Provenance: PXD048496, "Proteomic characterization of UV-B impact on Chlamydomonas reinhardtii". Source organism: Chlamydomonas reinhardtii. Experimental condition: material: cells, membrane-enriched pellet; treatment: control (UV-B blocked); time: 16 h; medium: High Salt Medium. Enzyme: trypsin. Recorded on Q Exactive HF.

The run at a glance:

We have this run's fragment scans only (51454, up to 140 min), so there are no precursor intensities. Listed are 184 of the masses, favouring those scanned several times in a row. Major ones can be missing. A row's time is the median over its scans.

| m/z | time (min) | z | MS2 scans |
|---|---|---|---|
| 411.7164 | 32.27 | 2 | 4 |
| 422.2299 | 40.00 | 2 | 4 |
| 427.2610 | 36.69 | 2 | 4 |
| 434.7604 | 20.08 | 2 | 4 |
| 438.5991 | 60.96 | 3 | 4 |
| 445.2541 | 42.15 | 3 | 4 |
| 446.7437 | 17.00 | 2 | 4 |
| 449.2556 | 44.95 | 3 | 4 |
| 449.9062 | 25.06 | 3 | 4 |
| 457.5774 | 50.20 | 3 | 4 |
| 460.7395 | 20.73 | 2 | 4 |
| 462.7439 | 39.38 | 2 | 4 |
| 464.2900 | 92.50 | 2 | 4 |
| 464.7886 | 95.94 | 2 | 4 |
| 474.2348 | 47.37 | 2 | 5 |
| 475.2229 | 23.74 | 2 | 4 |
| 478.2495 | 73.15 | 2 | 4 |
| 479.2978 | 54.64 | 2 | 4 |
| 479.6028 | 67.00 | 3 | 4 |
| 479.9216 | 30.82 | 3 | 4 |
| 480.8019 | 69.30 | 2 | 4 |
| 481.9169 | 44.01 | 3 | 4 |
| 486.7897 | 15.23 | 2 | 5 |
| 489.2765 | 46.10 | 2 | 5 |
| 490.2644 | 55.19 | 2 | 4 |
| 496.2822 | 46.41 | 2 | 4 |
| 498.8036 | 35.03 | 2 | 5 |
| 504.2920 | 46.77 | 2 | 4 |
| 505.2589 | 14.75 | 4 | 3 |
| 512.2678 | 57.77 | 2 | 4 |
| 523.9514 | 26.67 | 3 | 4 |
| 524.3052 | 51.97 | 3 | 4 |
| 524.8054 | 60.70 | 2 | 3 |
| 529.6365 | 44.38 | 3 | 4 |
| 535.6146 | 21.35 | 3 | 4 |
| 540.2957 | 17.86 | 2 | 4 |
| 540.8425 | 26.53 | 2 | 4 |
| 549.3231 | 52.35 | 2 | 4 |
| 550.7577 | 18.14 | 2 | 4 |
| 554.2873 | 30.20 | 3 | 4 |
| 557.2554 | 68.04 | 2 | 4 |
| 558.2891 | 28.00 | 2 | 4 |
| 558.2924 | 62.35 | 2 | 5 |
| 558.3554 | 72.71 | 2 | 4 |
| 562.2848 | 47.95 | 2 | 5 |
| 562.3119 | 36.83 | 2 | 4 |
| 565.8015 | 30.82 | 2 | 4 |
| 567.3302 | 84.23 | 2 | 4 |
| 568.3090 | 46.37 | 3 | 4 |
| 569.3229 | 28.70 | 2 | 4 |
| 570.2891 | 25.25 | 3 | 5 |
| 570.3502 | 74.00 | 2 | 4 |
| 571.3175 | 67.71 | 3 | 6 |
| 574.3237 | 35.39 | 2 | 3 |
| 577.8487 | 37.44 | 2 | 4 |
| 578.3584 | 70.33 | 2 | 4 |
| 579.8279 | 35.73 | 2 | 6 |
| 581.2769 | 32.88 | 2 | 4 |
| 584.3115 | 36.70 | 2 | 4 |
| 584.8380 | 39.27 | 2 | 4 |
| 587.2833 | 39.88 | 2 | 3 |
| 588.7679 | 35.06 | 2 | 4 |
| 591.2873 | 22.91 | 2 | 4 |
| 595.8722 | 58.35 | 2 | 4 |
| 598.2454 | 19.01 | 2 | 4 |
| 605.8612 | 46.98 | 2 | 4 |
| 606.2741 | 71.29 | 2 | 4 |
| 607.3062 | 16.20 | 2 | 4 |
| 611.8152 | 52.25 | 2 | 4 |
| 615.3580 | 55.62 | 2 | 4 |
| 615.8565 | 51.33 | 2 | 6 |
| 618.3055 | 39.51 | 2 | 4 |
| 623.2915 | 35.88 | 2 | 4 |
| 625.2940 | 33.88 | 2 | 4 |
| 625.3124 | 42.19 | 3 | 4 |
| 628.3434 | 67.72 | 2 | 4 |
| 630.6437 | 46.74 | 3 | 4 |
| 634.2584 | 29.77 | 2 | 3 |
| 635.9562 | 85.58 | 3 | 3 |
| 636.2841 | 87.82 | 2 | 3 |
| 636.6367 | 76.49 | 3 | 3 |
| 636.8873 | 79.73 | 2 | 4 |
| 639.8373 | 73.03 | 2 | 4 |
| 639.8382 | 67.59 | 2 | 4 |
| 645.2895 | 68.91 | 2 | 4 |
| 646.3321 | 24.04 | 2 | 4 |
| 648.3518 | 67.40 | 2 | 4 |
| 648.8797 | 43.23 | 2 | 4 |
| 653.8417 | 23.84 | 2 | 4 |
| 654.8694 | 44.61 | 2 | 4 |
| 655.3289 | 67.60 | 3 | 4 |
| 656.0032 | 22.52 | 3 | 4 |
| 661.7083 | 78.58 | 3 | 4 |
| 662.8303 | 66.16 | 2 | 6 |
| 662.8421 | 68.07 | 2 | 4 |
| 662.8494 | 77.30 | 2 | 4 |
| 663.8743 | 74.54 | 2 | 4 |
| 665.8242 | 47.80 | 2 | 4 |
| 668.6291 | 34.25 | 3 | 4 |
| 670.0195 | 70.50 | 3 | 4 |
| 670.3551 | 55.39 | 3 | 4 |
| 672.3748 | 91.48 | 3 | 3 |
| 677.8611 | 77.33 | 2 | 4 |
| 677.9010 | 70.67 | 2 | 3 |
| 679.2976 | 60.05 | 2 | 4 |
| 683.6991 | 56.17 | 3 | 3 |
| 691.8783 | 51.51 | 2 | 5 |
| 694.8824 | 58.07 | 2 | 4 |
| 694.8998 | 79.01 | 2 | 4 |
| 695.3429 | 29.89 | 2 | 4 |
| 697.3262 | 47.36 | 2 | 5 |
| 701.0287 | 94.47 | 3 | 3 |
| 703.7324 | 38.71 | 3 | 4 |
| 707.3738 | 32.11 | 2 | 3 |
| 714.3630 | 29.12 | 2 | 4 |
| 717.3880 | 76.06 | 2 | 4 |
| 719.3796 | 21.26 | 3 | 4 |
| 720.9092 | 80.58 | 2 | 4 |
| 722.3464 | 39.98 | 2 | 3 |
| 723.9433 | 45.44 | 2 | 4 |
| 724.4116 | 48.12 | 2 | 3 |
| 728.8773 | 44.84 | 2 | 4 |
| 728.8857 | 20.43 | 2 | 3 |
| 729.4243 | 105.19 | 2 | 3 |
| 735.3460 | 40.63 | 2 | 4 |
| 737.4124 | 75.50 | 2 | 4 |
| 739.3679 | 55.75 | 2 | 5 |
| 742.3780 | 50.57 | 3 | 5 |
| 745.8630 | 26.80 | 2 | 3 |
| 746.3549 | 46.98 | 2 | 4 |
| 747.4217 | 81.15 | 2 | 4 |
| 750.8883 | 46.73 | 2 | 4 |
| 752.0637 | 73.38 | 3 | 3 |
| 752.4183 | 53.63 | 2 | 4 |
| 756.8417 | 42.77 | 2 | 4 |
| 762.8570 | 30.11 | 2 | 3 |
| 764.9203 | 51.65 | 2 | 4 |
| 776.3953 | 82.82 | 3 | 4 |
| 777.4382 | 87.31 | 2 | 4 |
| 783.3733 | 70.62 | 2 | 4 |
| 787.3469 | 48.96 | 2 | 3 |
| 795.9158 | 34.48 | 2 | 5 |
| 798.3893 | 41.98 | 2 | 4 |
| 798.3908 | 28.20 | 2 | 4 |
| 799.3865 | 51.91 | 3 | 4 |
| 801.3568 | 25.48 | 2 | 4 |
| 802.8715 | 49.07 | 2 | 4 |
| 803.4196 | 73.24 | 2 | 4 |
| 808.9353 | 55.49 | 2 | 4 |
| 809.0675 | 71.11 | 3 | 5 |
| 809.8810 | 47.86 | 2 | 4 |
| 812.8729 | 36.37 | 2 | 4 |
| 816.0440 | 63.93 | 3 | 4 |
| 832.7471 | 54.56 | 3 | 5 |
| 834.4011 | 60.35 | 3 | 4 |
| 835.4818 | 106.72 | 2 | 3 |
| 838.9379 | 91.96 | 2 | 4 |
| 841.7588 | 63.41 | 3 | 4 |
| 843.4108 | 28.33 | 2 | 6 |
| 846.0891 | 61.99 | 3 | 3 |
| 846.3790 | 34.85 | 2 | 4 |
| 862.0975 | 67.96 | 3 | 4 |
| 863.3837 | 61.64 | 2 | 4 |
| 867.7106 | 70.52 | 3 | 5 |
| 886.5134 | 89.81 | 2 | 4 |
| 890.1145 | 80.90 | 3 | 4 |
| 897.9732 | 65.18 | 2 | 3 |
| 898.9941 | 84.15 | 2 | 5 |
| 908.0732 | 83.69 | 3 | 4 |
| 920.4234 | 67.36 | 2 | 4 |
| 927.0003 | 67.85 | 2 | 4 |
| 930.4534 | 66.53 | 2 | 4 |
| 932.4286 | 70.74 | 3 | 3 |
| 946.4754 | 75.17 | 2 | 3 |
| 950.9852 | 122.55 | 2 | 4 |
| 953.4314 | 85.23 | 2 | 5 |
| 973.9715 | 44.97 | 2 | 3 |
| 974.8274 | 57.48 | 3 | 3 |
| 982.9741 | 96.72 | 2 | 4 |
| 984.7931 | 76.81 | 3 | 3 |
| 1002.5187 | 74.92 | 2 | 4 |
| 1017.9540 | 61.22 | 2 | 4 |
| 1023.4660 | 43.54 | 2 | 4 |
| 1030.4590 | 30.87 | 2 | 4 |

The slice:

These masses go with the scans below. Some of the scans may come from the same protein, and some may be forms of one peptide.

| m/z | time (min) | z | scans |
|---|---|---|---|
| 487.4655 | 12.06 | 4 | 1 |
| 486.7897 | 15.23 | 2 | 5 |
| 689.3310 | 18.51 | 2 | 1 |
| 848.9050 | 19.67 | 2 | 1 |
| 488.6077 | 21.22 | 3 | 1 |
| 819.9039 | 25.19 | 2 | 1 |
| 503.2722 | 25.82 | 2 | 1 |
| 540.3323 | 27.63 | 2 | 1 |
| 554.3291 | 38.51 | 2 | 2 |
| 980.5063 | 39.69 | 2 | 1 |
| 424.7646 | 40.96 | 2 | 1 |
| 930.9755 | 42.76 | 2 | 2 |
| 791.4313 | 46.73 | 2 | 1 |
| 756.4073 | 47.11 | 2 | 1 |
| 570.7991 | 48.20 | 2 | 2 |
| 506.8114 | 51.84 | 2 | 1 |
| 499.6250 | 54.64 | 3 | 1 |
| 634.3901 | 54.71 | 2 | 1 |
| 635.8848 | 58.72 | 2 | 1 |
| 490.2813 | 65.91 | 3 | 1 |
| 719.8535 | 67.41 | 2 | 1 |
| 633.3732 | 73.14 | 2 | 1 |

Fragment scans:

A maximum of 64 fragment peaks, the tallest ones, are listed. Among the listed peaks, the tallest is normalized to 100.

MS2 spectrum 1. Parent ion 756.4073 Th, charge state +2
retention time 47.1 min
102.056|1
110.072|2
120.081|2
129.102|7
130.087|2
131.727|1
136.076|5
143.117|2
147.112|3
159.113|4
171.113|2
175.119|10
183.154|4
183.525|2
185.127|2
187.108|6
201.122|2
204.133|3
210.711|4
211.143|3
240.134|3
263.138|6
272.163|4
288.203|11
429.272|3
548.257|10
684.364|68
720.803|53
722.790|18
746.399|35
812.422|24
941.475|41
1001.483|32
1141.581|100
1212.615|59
Ions assigned: y1 +R = 175.12; y6 = 684.36; y7 +Q = 812.42; y8 +E = 941.48; y10 +SL = 1141.58; y11 +A = 1212.62; b2 +SV = 187.11; a2 = 159.11; internal-IA = 185.13; internal-SL = 201.12; internal-PL = 211.14; imm(E) = 102.06
Putative peptide: SVIASLEQPLSPDR - 0.99
From: Uncharacterized protein (CHLRE_01g057061v5, A0A2K3E8F3)

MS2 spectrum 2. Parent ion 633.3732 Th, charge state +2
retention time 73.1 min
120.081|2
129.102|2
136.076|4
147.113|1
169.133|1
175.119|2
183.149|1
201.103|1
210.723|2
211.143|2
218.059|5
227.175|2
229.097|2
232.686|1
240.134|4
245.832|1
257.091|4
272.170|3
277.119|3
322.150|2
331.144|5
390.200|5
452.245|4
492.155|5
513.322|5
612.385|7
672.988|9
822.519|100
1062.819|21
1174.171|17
Ions assigned: y1 +R = 175.12; y6 = 612.39; y8 +PL = 822.52; b2 +GC[Carbamidomethyl] = 218.06; b3 +L = 331.14; internal-LP-CO = 183.15; internal-LP = 211.14; internal-LL = 227.18
Putative peptide: GC[Carbamidomethyl]LLPLVAPLGR - 0.99
From: Uncharacterized protein (CHLRE_01g057061v5, A0A2K3E8F3)

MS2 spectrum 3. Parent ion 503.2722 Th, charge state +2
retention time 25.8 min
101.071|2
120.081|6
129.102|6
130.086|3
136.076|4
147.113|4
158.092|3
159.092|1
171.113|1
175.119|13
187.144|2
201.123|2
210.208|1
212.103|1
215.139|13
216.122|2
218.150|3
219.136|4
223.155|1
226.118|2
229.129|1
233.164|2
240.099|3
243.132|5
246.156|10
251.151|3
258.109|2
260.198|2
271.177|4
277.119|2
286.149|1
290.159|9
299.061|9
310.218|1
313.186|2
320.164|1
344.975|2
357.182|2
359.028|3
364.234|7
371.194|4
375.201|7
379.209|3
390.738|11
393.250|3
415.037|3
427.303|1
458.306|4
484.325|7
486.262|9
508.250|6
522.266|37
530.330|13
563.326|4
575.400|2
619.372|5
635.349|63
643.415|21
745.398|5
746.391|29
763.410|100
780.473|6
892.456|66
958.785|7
Ions assigned: y1 +R = 175.12; y2 +A = 246.16; y3 +E = 375.20; y4 +F = 522.27; y5 +L = 635.35; y6 +Q = 763.41; y7 +E = 892.46; b2 +IE = 243.13; b3 +Q = 371.19; y1-NH3 = 158.09; y2-NH3 = 229.13; y3-H2O = 357.18; y6-H2O = 745.40; y6-NH3 = 746.39; a2 = 215.14; internal-EQ-H2O = 240.10; internal-EQ = 258.11; internal-FE = 277.12; imm(Q) = 101.07; imm(F) = 120.08
Putative peptide: IEQLFEAR - 0.99
From: DNA-directed RNA polymerase subunit beta'' (rpoC2, Q7PCJ6)

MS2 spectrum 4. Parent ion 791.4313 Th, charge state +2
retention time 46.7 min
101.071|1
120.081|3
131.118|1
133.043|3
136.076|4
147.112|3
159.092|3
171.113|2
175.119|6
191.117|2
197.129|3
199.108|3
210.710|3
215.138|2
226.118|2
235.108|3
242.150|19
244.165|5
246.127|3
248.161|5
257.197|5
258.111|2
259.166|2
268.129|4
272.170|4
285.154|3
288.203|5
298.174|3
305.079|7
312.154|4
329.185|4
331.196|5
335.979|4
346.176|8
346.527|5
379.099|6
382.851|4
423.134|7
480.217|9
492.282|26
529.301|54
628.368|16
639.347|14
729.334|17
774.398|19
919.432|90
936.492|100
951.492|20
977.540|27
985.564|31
Ions assigned: y1 +K = 147.11; y2 +P = 244.17; y3 +S = 331.20; y5 +PT = 529.30; y6 +V = 628.37; y9 +SYV = 977.54; b2 +IQ = 242.15; b8-H2O = 936.49; internal-VPT = 298.17; imm(Q) = 101.07; imm(Y) = 136.08
Putative peptide: IQISYSYVVPTSPK - 0.99
From: DNA-directed RNA polymerase subunit beta'' (rpoC2, Q7PCJ6)

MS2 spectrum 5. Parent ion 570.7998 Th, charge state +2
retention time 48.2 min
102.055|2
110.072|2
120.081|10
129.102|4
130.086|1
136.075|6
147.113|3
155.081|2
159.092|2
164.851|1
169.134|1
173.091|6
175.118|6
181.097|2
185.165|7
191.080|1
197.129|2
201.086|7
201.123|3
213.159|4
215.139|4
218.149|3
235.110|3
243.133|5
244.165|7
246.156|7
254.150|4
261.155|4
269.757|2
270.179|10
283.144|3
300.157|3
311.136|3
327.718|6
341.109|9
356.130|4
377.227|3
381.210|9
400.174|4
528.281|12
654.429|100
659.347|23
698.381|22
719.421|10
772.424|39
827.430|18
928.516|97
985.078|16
Ions assigned: y1 +K = 147.11; y2 +A = 218.15; y3 +Y = 381.21; y4 +F = 528.28; y6 +GL = 698.38; y7 +E = 827.43; b2 +AE = 201.09; y1-H2O = 129.10; y1-NH3 = 130.09; y2-NH3 = 201.12; a2 = 173.09; imm(E) = 102.06; imm(F) = 120.08; imm(Y) = 136.08
Putative peptide: AELEGLFYAK - 0.99
From: DNA-directed RNA polymerase subunit beta'' (rpoC2, Q7PCJ6)

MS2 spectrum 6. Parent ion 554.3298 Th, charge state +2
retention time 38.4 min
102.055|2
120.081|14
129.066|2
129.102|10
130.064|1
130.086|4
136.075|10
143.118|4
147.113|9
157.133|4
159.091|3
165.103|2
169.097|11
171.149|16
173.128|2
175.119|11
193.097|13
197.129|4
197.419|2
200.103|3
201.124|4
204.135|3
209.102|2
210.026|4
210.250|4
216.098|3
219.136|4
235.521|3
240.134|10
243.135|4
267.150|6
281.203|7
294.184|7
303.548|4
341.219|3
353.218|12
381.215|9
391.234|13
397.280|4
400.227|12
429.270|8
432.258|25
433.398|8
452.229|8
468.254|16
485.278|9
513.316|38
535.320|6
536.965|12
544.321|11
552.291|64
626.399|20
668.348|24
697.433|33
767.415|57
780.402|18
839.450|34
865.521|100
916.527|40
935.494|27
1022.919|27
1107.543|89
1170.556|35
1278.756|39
Ions assigned: y1 +R = 175.12; y4 +APG = 400.23; y5 +L = 513.32; y6 +L = 626.40; y7 +A = 697.43; y9 +PA = 865.52; b2 +LE = 243.14; internal-PAA = 240.13; internal-PAAL = 353.22; imm(E) = 102.06
Putative peptide: LEPAALLAPGR - 0.99
From: Uncharacterized protein (CHLRE_01g057061v5, A0A2K3E8F3)

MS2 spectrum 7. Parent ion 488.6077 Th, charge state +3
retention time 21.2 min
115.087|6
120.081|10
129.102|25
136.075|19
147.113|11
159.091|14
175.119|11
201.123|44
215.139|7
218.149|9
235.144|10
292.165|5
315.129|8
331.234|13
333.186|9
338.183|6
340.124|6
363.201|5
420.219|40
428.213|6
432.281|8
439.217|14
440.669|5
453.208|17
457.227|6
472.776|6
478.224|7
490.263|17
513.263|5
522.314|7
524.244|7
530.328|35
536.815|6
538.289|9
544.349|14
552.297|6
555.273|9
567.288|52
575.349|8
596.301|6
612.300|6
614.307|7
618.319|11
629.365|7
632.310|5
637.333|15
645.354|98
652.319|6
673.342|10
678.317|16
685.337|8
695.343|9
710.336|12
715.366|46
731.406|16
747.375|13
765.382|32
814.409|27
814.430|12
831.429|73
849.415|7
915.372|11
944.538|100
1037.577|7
Ions assigned: y1 +K = 147.11; y2 +A = 218.15; y3 +I = 331.23; y4 +T = 432.28; y9 = 944.54; y9^2 = 472.78; y10^2 +K = 536.82; b10^2 = 567.29; y1-H2O = 129.10; a2 = 201.12; internal-PNSTI = 513.26; imm(Y) = 136.08
Putative peptide: DIYKPNSTITIAK - 0.99
From: DNA-directed RNA polymerase subunit beta'' (rpoC2, Q7PCJ6)
Probable co-eluting peptide: LDSHLAEQFSTGR, charge 3, m/z 487.58; its peaks: y1 = 175.12; y3 = 333.19; y4 = 420.22; b4 = 453.21; b6 = 637.33; y6 = 695.34

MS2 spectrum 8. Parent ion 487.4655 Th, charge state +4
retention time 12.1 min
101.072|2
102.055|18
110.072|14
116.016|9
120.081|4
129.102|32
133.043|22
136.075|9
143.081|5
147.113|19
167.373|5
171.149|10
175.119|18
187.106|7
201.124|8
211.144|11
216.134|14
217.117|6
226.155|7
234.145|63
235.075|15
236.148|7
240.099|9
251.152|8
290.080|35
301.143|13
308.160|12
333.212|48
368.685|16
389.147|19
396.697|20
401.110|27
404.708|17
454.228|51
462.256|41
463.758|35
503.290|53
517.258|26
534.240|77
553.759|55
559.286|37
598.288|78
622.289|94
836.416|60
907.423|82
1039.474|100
Ions assigned: y1 +K = 147.11; y2 +S = 234.15; y3 +V = 333.21; y4 +E = 462.26; y5 +C[Carbamidomethyl] = 622.29; b2 +SM[Oxidation] = 235.08; b7 = 836.42; b8^2 +A = 454.23; b9^2 +C[Carbamidomethyl] = 534.24; y1-H2O = 129.10; y2-H2O = 216.13; y2-NH3 = 217.12; internal-C[Carbamidomethyl]EV = 389.15; imm(E) = 102.06; imm(H) = 110.07; imm(C(cam)) = 133.04
Putative peptide: SM[Oxidation]LHIHTAC[Carbamidomethyl]EEC[Carbamidomethyl]EVSK - 0.99
From: Tr-type G domain-containing protein (CHLRE_06g284750v5, A0A2K3DPW5)

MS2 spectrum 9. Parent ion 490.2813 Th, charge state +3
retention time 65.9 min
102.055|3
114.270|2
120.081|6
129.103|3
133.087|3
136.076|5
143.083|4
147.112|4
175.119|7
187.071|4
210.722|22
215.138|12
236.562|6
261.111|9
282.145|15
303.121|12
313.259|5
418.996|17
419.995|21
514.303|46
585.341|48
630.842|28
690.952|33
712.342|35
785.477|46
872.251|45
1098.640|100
Ions assigned: y1 +R = 175.12; y6 = 785.48; y8^2 +LE = 514.30; y9 +A = 1098.64; y10^2 +A = 585.34; b2 +EG = 187.07; b3-H2O = 282.15; a1 = 102.06; imm(F) = 120.08
Putative peptide: EGLAALEPFLRPR - 0.99
From: Uncharacterized protein (CHLRE_01g057061v5, A0A2K3E8F3)

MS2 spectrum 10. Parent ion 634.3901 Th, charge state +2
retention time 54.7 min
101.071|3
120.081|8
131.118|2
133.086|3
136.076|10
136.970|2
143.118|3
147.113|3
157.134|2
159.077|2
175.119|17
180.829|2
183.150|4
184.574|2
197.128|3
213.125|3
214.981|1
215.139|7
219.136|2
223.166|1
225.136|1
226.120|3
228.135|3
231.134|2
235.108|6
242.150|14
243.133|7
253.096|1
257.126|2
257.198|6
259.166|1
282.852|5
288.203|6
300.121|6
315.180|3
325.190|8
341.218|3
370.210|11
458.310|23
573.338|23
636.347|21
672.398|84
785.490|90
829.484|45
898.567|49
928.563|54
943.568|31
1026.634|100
Ions assigned: y1 +R = 175.12; y2 +L = 288.20; y4 +GI = 458.31; y5 +D = 573.34; y6 +V = 672.40; y7 +I = 785.49; y8 +I = 898.57; y9 +Q = 1026.63; b2 +IQ = 242.15; b3 +Q = 370.21; internal-QQ = 257.13; imm(Q) = 101.07
Putative peptide: IQQIIVDGILR - 0.99
From: DNA-directed RNA polymerase subunit beta'' (rpoC2, Q7PCJ6)

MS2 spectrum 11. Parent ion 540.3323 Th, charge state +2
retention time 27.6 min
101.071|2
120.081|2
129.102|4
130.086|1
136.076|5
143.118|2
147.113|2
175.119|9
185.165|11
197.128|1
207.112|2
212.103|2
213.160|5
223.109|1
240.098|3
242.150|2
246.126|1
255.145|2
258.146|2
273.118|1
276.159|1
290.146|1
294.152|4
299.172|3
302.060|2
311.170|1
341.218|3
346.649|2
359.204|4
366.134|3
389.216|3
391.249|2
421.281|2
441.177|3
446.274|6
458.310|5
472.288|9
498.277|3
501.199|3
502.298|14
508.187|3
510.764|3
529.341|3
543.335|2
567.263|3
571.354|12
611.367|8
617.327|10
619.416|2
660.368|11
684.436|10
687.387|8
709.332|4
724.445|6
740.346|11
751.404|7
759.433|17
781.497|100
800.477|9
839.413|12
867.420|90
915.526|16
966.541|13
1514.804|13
Ions assigned: y1 +R = 175.12; y3 +SP = 359.20; y4 +I = 472.29; y5 +V = 571.35; y6 +L = 684.44; y7 +P = 781.50; y7^2 = 391.25; b3 +LGQ = 299.17; y2-NH3 = 255.15; y8-H2O^2 = 446.27; a2 = 143.12; imm(Q) = 101.07
Putative peptide: LGQPLVISPR - 0.99
From: DNA-directed RNA polymerase subunit beta'' (rpoC2, Q7PCJ6)
Probable co-eluting peptide: LVSYDIVDR, charge 2, m/z 540.29; its peaks: b2 = 213.16; y2 = 290.15; y3 = 389.22; y4 = 502.30; y5 = 617.33; y7 = 867.42

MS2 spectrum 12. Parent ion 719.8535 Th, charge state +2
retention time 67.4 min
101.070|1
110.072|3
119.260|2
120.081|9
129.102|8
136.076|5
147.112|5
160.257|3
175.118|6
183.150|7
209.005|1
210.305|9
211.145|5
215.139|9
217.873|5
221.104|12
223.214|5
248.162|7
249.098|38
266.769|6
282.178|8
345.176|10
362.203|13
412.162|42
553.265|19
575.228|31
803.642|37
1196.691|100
Ions assigned: y1 +K = 147.11; y2 +T = 248.16; y3 +N = 362.20; b2 +[Gln->pyro-Glu]-QH = 249.10; b3 +Y = 412.16; b4 +Y = 575.23; y1-H2O = 129.10; y3-NH3 = 345.18; a2 = 221.10; internal-YLEF = 553.27; imm(Q) = 101.07; imm(H) = 110.07; imm(F) = 120.08; imm(Y) = 136.08
Putative peptide: [Gln->pyro-Glu]-QHYYLEFLNTK - 0.99
From: DNA-directed RNA polymerase subunit beta'' (rpoC2, Q7PCJ6)

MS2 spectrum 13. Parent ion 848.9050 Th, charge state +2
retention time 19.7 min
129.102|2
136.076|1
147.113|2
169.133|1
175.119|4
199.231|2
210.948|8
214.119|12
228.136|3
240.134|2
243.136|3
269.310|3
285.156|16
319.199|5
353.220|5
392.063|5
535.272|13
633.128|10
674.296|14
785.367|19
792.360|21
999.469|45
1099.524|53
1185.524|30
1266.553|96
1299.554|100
Ions assigned: y1 +K = 147.11; y3 +TA = 319.20; y5 +SE = 535.27; y7 +SY = 785.37; y11 = 1185.52; b2 +VN = 214.12; b3 +A = 285.16; b10 = 999.47; y1-H2O = 129.10; internal-LN = 228.14; imm(Y) = 136.08
Putative peptide: VNALNGEVDSYSETAK - 0.99
From: DNA-directed RNA polymerase subunit beta'' (rpoC2, Q7PCJ6)

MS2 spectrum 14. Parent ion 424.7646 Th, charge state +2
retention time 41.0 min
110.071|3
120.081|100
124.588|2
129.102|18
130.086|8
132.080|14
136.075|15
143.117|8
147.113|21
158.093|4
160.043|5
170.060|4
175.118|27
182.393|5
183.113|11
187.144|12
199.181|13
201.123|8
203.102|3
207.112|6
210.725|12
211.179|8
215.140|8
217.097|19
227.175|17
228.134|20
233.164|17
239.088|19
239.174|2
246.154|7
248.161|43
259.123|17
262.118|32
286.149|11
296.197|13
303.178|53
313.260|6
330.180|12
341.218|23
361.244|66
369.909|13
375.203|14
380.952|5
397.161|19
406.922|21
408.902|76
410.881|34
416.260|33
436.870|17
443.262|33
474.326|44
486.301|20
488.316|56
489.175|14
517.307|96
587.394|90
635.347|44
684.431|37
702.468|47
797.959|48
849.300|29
Ions assigned: y1 +K = 147.11; y2 +T = 248.16; y3 +L = 361.24; y4 +I = 474.33; b2 +FN = 262.12; b3 +L = 375.20; y1-H2O = 129.10; y1-NH3 = 130.09; y6-NH3 = 684.43; internal-NLI = 341.22; imm(F) = 120.08
Putative peptide: FNLILTK - 0.99
From: DNA-directed RNA polymerase subunit beta'' (rpoC2, Q7PCJ6)

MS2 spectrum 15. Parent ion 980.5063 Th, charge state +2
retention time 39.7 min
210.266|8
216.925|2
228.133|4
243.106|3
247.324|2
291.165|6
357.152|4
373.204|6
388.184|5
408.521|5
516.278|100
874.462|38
Ions assigned: y3 +SGK = 291.17; y5 +PQ = 516.28; y9 = 874.46; b2 +LN = 228.13
Putative peptide: LNQGELSTELGSTIPQSGK selected as M+1 - 0.60
From: DNA-directed RNA polymerase subunit beta'' (rpoC2, Q7PCJ6), if the peptide is right

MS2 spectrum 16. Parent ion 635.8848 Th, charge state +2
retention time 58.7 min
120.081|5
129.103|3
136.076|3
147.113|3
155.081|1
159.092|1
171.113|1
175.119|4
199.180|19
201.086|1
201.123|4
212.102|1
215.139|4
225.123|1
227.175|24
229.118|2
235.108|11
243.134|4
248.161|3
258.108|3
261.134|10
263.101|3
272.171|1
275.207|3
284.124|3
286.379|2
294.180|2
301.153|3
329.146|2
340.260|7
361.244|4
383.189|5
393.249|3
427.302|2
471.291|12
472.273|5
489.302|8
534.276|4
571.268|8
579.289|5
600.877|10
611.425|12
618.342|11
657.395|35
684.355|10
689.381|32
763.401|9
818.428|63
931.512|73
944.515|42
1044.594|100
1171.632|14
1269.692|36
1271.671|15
Ions assigned: y1 +K = 147.11; y2 +T = 248.16; y3 +L = 361.24; y4 +Q = 489.30; y5 +E = 618.34; y6 +A = 689.38; y7 +E = 818.43; y8 +L = 931.51; y9 +L = 1044.59; b2 +IL = 227.18; b3 +L = 340.26; y1-H2O = 129.10; y4-H2O = 471.29; y4-NH3 = 472.27; a2 = 199.18; internal-EA = 201.09; internal-LT = 215.14; internal-LE-H2O = 225.12; internal-LE = 243.13; internal-EQ = 258.11; internal-AEQ = 329.15
Putative peptide: ILLLEAEQLTK - 0.99
From: DNA-directed RNA polymerase subunit beta'' (rpoC2, Q7PCJ6)

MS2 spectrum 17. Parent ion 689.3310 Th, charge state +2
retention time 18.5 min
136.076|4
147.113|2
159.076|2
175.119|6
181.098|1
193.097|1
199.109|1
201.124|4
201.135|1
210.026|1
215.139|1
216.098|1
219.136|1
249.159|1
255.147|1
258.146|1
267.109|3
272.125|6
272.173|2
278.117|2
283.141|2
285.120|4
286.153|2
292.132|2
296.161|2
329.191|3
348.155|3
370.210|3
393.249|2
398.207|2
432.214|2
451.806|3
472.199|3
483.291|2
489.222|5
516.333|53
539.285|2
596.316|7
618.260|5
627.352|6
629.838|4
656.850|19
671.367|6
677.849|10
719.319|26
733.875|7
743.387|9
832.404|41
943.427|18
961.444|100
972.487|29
Ions assigned: y1 +R = 175.12; y2 +P = 272.17; y3 +G = 329.19; y4 +C[Carbamidomethyl] = 489.22; y5 +E = 618.26; y6 +T = 719.32; y7 +L = 832.40; y8 +E = 961.44; b3 +GAS = 216.10; y2-NH3 = 255.15; y4-NH3 = 472.20; y8-H2O = 943.43; b4-H2O = 285.12; b5-H2O = 398.21; internal-AS = 159.08; internal-SI = 201.12; internal-LT = 215.14
Putative peptide: GASSIELTEC[Carbamidomethyl]GPR selected as M+1 - 0.99
From: Brix domain-containing protein (CHLRE_10g454100v5, A0A2K3DBD9)

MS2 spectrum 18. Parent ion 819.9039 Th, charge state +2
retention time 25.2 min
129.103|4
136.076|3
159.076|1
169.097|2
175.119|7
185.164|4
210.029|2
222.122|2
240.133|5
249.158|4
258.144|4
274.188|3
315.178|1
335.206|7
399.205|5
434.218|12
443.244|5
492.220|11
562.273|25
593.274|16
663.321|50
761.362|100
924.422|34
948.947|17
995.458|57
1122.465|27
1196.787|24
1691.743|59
Ions assigned: -
Putative peptide: unknown

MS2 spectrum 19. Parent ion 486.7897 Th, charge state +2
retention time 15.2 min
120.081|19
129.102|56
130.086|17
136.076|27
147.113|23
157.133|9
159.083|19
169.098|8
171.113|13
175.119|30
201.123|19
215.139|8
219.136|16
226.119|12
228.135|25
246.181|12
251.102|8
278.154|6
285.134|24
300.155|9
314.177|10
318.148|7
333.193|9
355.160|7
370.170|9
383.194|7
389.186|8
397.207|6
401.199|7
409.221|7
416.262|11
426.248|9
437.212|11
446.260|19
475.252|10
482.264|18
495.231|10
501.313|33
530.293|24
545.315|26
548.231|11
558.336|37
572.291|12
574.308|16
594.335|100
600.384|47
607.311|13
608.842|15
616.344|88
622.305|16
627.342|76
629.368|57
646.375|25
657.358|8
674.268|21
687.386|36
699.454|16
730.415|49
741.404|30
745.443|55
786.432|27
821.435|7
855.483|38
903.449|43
Ions assigned: y1 +K = 147.11; y2 +V = 246.18; y4 +AE = 446.26; y6 +TV = 646.38; y7 +V = 745.44; b2 +VQ = 228.14; y1-H2O = 129.10; y1-NH3 = 130.09
Putative peptide: VQVTVAEVK - 0.90
From: Uncharacterized protein (CHLRE_03g180300v5, A8IDE3)

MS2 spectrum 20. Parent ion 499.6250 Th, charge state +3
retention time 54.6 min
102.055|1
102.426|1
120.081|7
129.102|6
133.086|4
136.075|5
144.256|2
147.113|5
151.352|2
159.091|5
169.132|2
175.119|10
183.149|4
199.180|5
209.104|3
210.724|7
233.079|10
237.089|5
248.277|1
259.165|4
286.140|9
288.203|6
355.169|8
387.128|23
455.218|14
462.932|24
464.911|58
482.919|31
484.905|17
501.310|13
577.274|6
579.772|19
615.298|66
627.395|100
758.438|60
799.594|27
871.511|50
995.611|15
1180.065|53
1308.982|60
Ions assigned: y1 +R = 175.12; y2 +L = 288.20; y5 +PNK = 627.40; y6 +M = 758.44; y7 +I = 871.51; a2 = 129.10; internal-GDL = 286.14
Putative peptide: VGDLLQIMPNKLR - 0.90
From: Tr-type G domain-containing protein (CHLRE_06g284750v5, A0A2K3DPW5)

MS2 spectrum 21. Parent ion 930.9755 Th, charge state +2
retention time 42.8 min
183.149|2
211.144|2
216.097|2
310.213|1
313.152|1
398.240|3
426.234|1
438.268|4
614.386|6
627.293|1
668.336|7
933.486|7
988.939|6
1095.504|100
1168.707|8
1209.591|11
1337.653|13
Ions assigned: y6 = 668.34; y10 = 1095.50; b2 +TN = 216.10; b3 +P = 313.15; b4 +I = 426.23; a4 = 398.24; internal-PI-CO = 183.15; internal-PI = 211.14; internal-PIV = 310.21; internal-PIVQ = 438.27
Putative peptide: TNPIVQIPSQDGTSFTR - 0.90
From: Uncharacterized protein (CHLRE_06g261800v5, A0A2K3DMS7)

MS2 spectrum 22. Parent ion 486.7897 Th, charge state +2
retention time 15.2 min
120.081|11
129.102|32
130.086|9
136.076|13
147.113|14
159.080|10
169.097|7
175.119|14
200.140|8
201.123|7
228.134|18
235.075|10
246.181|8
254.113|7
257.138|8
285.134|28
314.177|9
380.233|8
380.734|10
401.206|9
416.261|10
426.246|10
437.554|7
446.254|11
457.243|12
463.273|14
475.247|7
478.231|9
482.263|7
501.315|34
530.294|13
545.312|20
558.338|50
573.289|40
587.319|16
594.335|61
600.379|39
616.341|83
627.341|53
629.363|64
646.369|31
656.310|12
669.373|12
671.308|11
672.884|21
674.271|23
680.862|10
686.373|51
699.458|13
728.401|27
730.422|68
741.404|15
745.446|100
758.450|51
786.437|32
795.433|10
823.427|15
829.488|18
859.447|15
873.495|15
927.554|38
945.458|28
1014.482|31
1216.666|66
Same precursor as scan 19 and at about the same time. Shared peaks include scan 19's b2, y1, y2, y6 and y7.
Ions assigned: y1 +K = 147.11; y2 +V = 246.18; y6 = 646.37; y7 +V = 745.45; y8 +Q = 873.50; b2 +VQ = 228.13; y1-H2O = 129.10; y1-NH3 = 130.09; a2 = 200.14
Putative peptide: VQVTVAEVK - 0.90
From: Uncharacterized protein (CHLRE_03g180300v5, A8IDE3)

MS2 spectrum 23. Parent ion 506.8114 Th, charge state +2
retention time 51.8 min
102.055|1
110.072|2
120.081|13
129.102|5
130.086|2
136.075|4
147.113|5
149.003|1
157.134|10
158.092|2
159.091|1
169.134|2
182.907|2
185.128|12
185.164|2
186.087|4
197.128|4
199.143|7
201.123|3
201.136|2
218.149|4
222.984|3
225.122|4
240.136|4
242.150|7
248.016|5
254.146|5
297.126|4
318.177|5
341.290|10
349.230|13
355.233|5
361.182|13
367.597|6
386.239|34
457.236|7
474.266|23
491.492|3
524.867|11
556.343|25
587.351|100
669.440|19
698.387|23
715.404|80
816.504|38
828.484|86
Ions assigned: y3 +GER = 361.18; y4 +I = 474.27; y5 +L = 587.35; y6 +Q = 715.40; y7 +L = 828.48; b2 +AL = 185.13; y1-NH3 = 158.09; y4-NH3 = 457.24; y6-NH3 = 698.39; a2 = 157.13; internal-LQ = 242.15; internal-LLQ = 355.23; imm(E) = 102.06
Putative peptide: ALLQLIGER - 0.99
From: Uncharacterized protein (CHLRE_03g180300v5, A8IDE3)

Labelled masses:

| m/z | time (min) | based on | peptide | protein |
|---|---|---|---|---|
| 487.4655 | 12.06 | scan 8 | SM[Oxidation]LHIHTAC[Carbamidomethyl]EEC[Carbamidomethyl]EVSK | Tr-type G domain-containing protein (A0A2K3DPW5) |
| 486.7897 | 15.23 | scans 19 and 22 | VQVTVAEVK | Uncharacterized protein (A8IDE3) |
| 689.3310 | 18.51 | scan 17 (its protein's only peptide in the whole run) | GASSIELTEC[Carbamidomethyl]GPR selected as M+1 | Brix domain-containing protein (A0A2K3DBD9) (rests on one peptide) |
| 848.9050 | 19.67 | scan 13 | VNALNGEVDSYSETAK | rpoC2 |
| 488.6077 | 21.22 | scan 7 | DIYKPNSTITIAK | rpoC2 |
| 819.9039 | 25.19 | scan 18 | no label | - |
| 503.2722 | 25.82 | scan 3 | IEQLFEAR | rpoC2 |
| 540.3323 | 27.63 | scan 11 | LGQPLVISPR | rpoC2 |
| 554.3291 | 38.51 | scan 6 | LEPAALLAPGR | Uncharacterized protein (A0A2K3E8F3) |
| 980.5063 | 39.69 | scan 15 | LNQGELSTELGSTIPQSGK selected as M+1 (uncertain) | rpoC2, if the peptide is right |
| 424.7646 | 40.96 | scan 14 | FNLILTK | rpoC2 |
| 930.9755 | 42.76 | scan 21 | TNPIVQIPSQDGTSFTR | Uncharacterized protein (A0A2K3DMS7) |
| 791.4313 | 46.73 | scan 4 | IQISYSYVVPTSPK | rpoC2 |
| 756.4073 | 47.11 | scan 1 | SVIASLEQPLSPDR | Uncharacterized protein (A0A2K3E8F3) |
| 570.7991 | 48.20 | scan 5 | AELEGLFYAK | rpoC2 |
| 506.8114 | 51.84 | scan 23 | ALLQLIGER | Uncharacterized protein (A8IDE3) |
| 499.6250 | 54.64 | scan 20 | VGDLLQIMPNKLR | Tr-type G domain-containing protein (A0A2K3DPW5) |
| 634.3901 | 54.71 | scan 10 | IQQIIVDGILR | rpoC2 |
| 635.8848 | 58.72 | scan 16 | ILLLEAEQLTK | rpoC2 |
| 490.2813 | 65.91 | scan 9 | EGLAALEPFLRPR | Uncharacterized protein (A0A2K3E8F3) |
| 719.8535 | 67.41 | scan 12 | [Gln->pyro-Glu]-QHYYLEFLNTK | rpoC2 |
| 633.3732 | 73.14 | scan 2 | GC[Carbamidomethyl]LLPLVAPLGR | Uncharacterized protein (A0A2K3E8F3) |

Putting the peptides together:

- Scans 1, 2, 6 and 9: 4 peptides of Uncharacterized protein (CHLRE_01g057061v5, A0A2K3E8F3). These scans cover residues 16-29, 405-415, 450-461 and 713-725 of its 999 residues.
- Scans 3, 4, 5, 7, 10, 11, 12, 13, 14 and 16: 10 peptides of DNA-directed RNA polymerase subunit beta'' (rpoC2, Q7PCJ6). These scans cover residues 173-183, 356-368, 571-580, 735-750, 1449-1462, 2150-2156, 2479-2489, 2635-2644, 2681-2688 and 2814-2824 of its 3120 residues. Scan 15 may belong here too.
- Scans 8 and 20: 2 peptides of Tr-type G domain-containing protein (CHLRE_06g284750v5, A0A2K3DPW5). These scans cover residues 403-415 and 490-505 of its 574 residues.
- Scans 19, 22 and 23: 2 peptides of Uncharacterized protein (CHLRE_03g180300v5, A8IDE3). These scans cover residues 511-519 and 681-689 of its 716 residues.